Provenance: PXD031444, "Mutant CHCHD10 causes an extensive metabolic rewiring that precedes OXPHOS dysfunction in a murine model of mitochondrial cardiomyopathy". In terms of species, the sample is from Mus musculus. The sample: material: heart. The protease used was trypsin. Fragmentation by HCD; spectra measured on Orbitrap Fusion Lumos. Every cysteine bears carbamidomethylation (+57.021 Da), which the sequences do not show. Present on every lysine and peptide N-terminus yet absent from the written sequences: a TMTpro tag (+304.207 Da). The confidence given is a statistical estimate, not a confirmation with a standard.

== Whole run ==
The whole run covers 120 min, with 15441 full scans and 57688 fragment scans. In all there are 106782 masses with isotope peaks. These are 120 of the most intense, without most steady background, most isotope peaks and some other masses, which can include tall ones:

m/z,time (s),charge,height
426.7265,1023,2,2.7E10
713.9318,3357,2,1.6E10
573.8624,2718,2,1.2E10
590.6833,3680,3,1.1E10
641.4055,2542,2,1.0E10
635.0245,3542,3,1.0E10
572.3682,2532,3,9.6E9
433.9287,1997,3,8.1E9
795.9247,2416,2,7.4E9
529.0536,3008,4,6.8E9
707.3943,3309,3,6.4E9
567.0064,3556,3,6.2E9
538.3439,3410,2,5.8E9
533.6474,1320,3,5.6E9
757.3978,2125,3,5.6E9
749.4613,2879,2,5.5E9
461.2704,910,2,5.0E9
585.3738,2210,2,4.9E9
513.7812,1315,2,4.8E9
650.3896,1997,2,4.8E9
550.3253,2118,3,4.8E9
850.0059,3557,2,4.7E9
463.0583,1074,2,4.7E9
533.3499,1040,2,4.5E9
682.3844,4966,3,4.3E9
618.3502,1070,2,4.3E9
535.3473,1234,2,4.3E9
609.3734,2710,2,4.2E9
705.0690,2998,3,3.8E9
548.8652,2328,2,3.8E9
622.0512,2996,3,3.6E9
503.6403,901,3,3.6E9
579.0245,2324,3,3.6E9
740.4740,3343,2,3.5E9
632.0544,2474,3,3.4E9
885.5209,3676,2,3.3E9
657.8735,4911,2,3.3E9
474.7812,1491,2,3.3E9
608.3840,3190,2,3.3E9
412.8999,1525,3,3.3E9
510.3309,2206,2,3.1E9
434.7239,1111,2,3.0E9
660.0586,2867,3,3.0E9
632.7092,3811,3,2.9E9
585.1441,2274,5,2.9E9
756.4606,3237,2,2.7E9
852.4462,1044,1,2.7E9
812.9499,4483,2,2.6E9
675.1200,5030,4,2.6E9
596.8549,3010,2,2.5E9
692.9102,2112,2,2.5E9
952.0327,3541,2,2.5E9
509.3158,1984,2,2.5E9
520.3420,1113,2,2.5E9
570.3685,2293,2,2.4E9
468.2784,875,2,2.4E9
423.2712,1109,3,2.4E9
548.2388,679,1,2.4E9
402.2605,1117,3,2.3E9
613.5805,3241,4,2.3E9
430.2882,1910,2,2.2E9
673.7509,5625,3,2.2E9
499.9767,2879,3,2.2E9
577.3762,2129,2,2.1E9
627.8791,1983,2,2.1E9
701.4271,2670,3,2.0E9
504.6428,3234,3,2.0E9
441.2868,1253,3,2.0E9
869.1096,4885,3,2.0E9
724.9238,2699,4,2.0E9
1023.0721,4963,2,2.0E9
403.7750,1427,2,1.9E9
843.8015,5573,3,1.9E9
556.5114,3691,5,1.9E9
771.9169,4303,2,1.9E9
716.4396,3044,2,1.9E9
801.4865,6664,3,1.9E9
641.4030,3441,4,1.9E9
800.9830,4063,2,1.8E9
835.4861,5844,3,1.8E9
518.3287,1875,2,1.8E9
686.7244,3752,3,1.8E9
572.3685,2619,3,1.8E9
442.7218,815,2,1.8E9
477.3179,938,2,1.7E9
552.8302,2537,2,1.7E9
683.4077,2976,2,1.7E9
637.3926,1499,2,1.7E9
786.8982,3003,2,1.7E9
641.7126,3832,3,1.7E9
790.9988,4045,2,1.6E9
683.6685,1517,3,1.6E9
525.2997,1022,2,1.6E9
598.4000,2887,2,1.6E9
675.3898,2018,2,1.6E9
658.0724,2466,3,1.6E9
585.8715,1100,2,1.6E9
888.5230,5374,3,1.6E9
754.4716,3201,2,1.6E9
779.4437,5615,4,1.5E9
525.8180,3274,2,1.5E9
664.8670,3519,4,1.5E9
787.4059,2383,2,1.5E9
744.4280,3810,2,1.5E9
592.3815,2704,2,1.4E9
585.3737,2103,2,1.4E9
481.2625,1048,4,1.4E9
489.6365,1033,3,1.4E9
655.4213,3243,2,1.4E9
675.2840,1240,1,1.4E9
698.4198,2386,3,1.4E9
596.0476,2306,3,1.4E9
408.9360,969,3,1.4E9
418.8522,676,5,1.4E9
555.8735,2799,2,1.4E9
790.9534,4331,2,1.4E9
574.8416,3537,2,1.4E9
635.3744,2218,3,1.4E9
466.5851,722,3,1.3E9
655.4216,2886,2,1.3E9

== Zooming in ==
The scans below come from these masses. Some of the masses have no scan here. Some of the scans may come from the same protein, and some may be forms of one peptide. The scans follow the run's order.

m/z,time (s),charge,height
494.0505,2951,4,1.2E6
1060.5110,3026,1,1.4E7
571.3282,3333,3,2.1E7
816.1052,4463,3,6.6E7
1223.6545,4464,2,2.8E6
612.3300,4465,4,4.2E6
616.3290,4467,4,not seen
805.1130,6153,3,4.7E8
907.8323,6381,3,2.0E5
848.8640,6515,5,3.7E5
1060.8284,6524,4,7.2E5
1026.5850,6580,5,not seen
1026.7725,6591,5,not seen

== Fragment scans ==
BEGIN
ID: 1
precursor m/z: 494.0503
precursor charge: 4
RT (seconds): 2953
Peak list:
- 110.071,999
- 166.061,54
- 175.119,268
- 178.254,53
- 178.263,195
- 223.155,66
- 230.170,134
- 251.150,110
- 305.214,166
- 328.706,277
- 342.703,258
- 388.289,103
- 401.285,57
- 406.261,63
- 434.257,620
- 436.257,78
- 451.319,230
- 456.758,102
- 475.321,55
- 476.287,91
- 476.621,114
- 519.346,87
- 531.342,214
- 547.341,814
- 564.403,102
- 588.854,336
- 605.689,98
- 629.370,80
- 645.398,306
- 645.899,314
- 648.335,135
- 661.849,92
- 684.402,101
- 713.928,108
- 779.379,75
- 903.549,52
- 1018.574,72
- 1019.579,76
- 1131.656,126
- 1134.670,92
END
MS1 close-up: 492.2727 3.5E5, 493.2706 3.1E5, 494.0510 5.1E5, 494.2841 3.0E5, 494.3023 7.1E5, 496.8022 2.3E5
Candidates:
  ELHLDNNKLLR [high]
Source protein: Decorin (Dcn, P28654)
Peaks accounted for:
- 110.07: immonium H
- 175.12: y1
- 223.16: internal LH-CO
- 251.15: internal LH
- 305.21: tag ion
- 342.70: b3^2
- 401.29: y3
- 406.26: a1
- 434.26: b1
- 456.76: b5^2
- 476.29: y9^3
- 476.62: y9^3 M+1
- 519.35: a2
- 531.34: y6^2
- 547.34: b2
- 588.85: y7^2
- 645.40: y8^2
- 645.90: y8^2 M+1
- 684.40: b3
- 713.93: y9^2

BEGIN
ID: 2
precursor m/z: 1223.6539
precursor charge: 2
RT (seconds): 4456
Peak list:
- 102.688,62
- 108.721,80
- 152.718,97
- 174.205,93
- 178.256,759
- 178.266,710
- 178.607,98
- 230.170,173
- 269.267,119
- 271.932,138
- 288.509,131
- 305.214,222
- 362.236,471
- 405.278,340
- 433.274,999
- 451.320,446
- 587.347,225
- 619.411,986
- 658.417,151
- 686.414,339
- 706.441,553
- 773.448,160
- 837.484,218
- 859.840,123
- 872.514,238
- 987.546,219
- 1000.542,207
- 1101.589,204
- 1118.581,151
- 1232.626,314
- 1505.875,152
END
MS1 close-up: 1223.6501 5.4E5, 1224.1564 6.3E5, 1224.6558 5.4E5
Candidates:
  GAPGVSVDMNITYMSPAK [high]
Source protein: Acyl-coenzyme A thioesterase 13 (Acot13, Q9CQR4)
Peaks accounted for:
- 305.21: tag ion
- 362.24: b1
- 405.28: a2
- 433.27: b2
- 451.32: y1
- 587.35: b4
- 619.41: y3
- 658.42: a5
- 686.41: b5
- 706.44: y4
- 773.45: b6
- 837.48: y5
- 872.51: b7
- 987.55: b8
- 1000.54: y6
- 1101.59: y7
- 1118.58: b9
- 1232.63: b10

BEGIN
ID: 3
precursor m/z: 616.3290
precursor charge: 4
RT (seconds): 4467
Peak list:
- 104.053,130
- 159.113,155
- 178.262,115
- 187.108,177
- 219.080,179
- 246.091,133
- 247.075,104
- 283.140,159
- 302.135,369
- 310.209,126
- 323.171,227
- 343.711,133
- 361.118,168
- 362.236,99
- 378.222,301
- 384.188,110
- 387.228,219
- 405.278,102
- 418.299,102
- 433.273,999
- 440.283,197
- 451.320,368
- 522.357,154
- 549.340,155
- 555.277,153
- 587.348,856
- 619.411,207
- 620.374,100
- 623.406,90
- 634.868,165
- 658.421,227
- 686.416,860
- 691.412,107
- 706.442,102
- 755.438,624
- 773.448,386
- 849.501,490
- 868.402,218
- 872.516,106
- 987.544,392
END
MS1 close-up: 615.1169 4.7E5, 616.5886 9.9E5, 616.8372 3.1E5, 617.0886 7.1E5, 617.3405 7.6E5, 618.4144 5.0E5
Relative to scan 2, this peptide measures about 15.99 Da heavier. The peaks in common include that scan's b4, b5, b6, b7, b8, y1, y3 and y4.
Candidates:
  GAPGVSVDMNITYM[Oxidation]SPAK [medium]
  GAPGVSVDM[Oxidation]NITYMSPAK [very low]
Positional isomers that this scan does not fully resolve.
Source protein: Acyl-coenzyme A thioesterase 13 (Acot13, Q9CQR4)
Fragments explained for the first candidate:
- 104.05: immonium M
- 159.11: internal VS-CO
- 187.11: internal VS
- 219.08: internal DM-CO
- 246.09: internal MN
- 247.08: internal DM
- 302.14: internal SVD
- 310.21: y3^2
- 361.12: internal DMN
- 362.24: b1
- 405.28: a2
- 433.27: b2
- 451.32: y1
- 522.36: y2
- 555.28: internal PGVSVD
- 587.35: b4
- 619.41: y3
- 658.42: a5
- 686.42: b5
- 706.44: y4
- 755.44: b6-H2O
- 773.45: b6
- 872.52: b7
- 987.54: b8

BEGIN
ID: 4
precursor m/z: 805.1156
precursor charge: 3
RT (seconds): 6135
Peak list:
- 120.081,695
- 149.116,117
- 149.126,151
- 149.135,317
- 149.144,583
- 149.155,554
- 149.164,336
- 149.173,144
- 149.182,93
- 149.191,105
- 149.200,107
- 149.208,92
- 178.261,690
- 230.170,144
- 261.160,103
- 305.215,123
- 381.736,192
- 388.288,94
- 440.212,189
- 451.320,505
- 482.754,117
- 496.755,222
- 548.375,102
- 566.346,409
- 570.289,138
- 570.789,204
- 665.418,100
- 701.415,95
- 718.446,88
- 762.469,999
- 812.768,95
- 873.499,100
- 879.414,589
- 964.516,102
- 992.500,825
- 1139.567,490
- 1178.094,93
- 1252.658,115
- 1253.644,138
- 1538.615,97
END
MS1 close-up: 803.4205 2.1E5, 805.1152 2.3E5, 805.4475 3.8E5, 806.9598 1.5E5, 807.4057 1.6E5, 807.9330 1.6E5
Candidates:
  WSDEGIFLLASQPVDK [high]
Source protein: Guanine nucleotide exchange factor DBS (Mcf2l, Q64096)
Peaks accounted for:
- 120.08: immonium F
- 261.16: internal IF
- 305.22: tag ion
- 381.74: y4^2
- 440.21: internal QPVD
- 451.32: y1
- 566.35: y2
- 665.42: y3
- 762.47: y4
- 873.50: y5-NH3
- 879.41: b5
- 992.50: b6
- 1139.57: b7
- 1252.66: b8

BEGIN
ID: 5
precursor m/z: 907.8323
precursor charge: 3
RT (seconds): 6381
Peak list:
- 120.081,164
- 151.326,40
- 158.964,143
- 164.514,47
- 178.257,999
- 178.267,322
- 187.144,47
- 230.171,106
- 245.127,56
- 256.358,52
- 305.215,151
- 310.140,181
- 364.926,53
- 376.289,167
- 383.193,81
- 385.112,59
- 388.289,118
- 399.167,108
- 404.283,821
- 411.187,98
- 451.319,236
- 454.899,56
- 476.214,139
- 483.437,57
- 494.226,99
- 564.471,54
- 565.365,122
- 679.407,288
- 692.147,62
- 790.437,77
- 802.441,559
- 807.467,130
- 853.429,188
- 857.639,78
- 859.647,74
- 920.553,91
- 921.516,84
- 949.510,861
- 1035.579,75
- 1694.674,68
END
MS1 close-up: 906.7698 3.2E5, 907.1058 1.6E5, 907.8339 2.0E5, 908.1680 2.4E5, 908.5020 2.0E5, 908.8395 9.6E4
Candidates:
  VPWDFPPDTTLLDLQNNK [high]
Source protein: Decorin (Dcn, P28654)
Peaks accounted for:
- 120.08: immonium F
- 245.13: internal FP
- 305.22: tag ion
- 310.14: internal PPD
- 376.29: a1
- 399.17: internal PWD
- 404.28: b1
- 411.19: internal PPDT
- 451.32: y1
- 565.37: y2
- 679.41: y3
- 790.44: y4-NH3
- 802.44: b4
- 807.47: y4
- 920.55: y5
- 921.52: a5
- 949.51: b5
- 1035.58: y6

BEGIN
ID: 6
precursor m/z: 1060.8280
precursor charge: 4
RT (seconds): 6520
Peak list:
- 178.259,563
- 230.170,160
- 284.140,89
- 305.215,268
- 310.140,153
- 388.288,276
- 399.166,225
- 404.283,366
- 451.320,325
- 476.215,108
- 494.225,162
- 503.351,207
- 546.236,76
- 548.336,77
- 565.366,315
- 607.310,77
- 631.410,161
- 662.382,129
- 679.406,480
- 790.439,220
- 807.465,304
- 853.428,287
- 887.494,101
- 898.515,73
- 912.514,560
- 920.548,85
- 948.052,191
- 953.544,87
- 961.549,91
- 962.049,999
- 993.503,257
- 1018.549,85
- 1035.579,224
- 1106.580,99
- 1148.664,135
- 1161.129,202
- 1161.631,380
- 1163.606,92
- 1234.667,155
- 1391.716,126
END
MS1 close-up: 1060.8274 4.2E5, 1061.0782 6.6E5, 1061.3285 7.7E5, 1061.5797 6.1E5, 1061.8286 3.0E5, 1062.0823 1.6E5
Against scan 5, the neutral mass is about 1518.81 Da heavier. Shared peaks include scan 5's b1, y1, y2, y3, y4, y5 and y6.
Candidates:
  VVQCSDLGLDKVPWDFPPDTTLLDLQNNK [high]
Source protein: Decorin (Dcn, P28654)
Peaks accounted for:
- 284.14: internal PW
- 305.22: tag ion
- 310.14: internal PPD
- 399.17: internal PWD
- 404.28: b1
- 451.32: y1
- 503.35: b2
- 546.24: internal PWDF
- 548.34: y2-NH3
- 565.37: y2
- 631.41: b3
- 662.38: y3-NH3
- 679.41: y3
- 790.44: y4-NH3
- 807.47: y4
- 912.51: b11^2
- 920.55: y5
- 962.05: b12^2
- 993.50: b6
- 1018.55: y6-NH3
- 1035.58: y6
- 1106.58: b7
- 1148.66: y7
- 1161.13: b15^2
- 1161.63: b15^2 M+1
- 1163.61: b8
- 1234.67: b16^2
- 1391.72: b10

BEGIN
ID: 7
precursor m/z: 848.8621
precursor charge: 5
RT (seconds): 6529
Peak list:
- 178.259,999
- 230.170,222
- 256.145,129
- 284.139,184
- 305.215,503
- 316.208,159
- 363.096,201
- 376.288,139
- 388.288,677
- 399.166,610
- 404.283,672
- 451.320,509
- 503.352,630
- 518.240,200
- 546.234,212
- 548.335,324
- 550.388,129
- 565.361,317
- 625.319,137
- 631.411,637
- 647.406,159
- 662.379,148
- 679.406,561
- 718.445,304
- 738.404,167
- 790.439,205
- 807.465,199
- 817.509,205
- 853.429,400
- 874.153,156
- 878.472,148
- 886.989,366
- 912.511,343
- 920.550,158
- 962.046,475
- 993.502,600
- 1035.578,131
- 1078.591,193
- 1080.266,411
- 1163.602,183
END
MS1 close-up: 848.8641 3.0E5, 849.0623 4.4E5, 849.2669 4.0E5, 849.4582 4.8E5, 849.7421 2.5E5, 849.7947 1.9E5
The same neutral mass as scan 6, in a different charge state and at about the same time. Shared peaks include scan 6's b11^2, b12^2, y1, y2, y3, y4, y5 and y6.
Candidates:
  VVQCSDLGLDKVPWDFPPDTTLLDLQNNK [high]
Source protein: Decorin (Dcn, P28654)
Peaks accounted for:
- 256.15: internal PW-CO
- 284.14: internal PW
- 305.22: tag ion
- 363.10: internal CSD
- 376.29: a1
- 399.17: internal PWD
- 404.28: b1
- 451.32: y1
- 503.35: b2
- 546.23: internal PWDF
- 548.34: y2-NH3
- 565.36: y2
- 625.32: internal PPDTTL
- 631.41: b3
- 647.41: internal DKV
- 662.38: y3-NH3
- 679.41: y3
- 718.45: internal GLDK
- 790.44: y4-NH3
- 807.47: y4
- 878.47: b5
- 886.99: y13^2
- 912.51: b11^2
- 920.55: y5
- 962.05: b12^2
- 993.50: b6
- 1035.58: y6
- 1163.60: b8

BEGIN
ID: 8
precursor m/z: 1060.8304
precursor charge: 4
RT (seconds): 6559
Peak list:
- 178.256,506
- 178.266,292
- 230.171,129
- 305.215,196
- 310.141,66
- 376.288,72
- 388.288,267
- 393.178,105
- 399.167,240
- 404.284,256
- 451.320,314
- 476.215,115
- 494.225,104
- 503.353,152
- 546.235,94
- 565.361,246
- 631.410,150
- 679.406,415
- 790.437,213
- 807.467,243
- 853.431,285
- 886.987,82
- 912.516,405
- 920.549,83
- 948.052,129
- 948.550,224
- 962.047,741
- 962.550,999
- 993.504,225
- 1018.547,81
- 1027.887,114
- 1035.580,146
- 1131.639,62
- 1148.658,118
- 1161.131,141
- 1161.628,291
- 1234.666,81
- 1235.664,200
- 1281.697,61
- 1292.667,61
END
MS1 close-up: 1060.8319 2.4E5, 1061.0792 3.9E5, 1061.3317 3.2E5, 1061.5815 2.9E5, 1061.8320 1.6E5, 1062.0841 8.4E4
The same precursor as scan 6. Shared peaks include that scan's b16^2, y1, y2, y3, y4, y5, y6 and y7.
Candidates:
  VVQCSDLGLDKVPWDFPPDTTLLDLQNNK [high]
Source protein: Decorin (Dcn, P28654)
Peaks accounted for:
- 305.22: tag ion
- 310.14: internal PPD
- 376.29: a1
- 399.17: internal PWD
- 404.28: b1
- 451.32: y1
- 503.35: b2
- 546.24: internal PWDF
- 565.36: y2
- 631.41: b3
- 679.41: y3
- 790.44: y4-NH3
- 807.47: y4
- 886.99: y13^2
- 912.52: b11^2
- 920.55: y5
- 962.05: b12^2
- 962.55: b12^2 M+1
- 993.50: b6
- 1018.55: y6-NH3
- 1035.58: y6
- 1131.64: y7-NH3
- 1148.66: y7
- 1161.13: b15^2
- 1161.63: b15^2 M+1
- 1234.67: b16^2

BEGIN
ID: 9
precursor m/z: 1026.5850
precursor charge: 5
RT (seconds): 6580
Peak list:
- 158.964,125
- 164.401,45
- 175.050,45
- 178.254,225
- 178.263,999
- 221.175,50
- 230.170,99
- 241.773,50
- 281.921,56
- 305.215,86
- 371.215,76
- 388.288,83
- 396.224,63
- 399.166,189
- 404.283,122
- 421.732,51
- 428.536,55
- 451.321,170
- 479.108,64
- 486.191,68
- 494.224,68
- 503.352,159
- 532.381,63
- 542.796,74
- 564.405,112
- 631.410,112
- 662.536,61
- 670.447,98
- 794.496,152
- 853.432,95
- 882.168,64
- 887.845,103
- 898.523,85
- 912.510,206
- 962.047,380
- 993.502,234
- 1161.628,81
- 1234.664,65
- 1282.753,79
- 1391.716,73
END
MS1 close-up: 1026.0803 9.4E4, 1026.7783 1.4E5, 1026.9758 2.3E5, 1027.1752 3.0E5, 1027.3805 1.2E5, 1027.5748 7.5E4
Relative to scan 8, the neutral mass is about 888.60 Da heavier. Shared peaks include scan 8's b1, b2, b3, b6, b11^2, b12^2, b16^2 and y1.
Candidates:
  VVQCSDLGLDKVPWDFPPDTTLLDLQNNKITEIK [fairly high]
Source protein: Decorin (Dcn, P28654)
Peaks accounted for:
- 305.22: tag ion
- 399.17: internal PWD
- 404.28: b1
- 451.32: y1
- 503.35: b2
- 532.38: internal KV
- 564.41: y2
- 631.41: b3
- 670.45: y6^2
- 794.50: y4
- 887.85: y18^3
- 912.51: b11^2
- 962.05: b12^2
- 993.50: b6
- 1234.66: b16^2
- 1282.75: y17^2
- 1391.72: b10

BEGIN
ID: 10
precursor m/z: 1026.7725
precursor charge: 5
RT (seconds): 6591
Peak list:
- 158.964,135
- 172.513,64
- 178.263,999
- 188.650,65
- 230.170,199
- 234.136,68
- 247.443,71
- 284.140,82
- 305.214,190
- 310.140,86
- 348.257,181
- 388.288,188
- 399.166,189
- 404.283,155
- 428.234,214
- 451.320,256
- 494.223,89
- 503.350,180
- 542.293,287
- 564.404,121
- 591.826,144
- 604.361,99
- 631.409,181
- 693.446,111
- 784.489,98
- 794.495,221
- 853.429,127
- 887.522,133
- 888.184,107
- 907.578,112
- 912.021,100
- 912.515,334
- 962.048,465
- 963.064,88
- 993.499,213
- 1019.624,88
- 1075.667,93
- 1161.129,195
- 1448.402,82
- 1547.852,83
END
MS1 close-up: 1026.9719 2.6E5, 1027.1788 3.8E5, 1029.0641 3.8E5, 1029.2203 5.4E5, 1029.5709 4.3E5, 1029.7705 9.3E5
Candidates:
  VVQCSDLGLDKVPWDFPPDTTLLDLQ[Deamidated]NNKITEIK [low]
  VVQCSDLGLDKVPWDFPPDTTLLDLQN[Deamidated]NKITEIK [very low]
  VVQCSDLGLDKVPWDFPPDTTLLDLQNNKITEIK isolated at M+1 [very low]
  VVQCSDLGLDKVPWDFPPDTTLLDLQNN[Deamidated]KITEIK [very low]
Source protein: Decorin (Dcn, P28654)
Fragments explained for the first candidate:
- 284.14: internal PW
- 305.21: tag ion
- 310.14: internal PPD
- 399.17: internal PWD
- 404.28: b1
- 451.32: y1
- 503.35: b2
- 564.40: y2
- 631.41: b3
- 693.45: y3
- 784.49: y8^2
- 794.50: y4
- 888.18: y18^3
- 907.58: y5
- 912.52: b11^2
- 962.05: b12^2
- 963.06: y11^2
- 993.50: b6
- 1161.13: b15^2

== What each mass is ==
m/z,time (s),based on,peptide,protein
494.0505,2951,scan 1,ELHLDNNKLLR,Dcn
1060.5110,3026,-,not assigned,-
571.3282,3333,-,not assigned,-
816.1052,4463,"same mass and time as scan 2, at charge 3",GAPGVSVDMNITYMSPAK,Acot13
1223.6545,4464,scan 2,GAPGVSVDMNITYMSPAK,Acot13
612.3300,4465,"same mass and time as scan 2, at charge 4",GAPGVSVDMNITYMSPAK,Acot13
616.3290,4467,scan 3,GAPGVSVDMNITYM[Oxidation]SPAK (site uncertain),Acot13
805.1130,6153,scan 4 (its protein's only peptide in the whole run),WSDEGIFLLASQPVDK,Mcf2l (rests on one peptide)
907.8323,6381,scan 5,VPWDFPPDTTLLDLQNNK,Dcn
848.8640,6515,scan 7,VVQCSDLGLDKVPWDFPPDTTLLDLQNNK,Dcn
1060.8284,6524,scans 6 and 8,VVQCSDLGLDKVPWDFPPDTTLLDLQNNK,Dcn
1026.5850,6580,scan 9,VVQCSDLGLDKVPWDFPPDTTLLDLQNNKITEIK,Dcn
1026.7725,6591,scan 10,VVQCSDLGLDKVPWDFPPDTTLLDLQ[Deamidated]NNKITEIK (modification uncertain),Dcn

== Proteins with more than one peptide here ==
- Scans 1, 5, 6, 7, 8, 9 and 10: 4 peptides of Decorin (Dcn, P28654). These scans cover residues 59-92 and 268-278 of its 354 residues.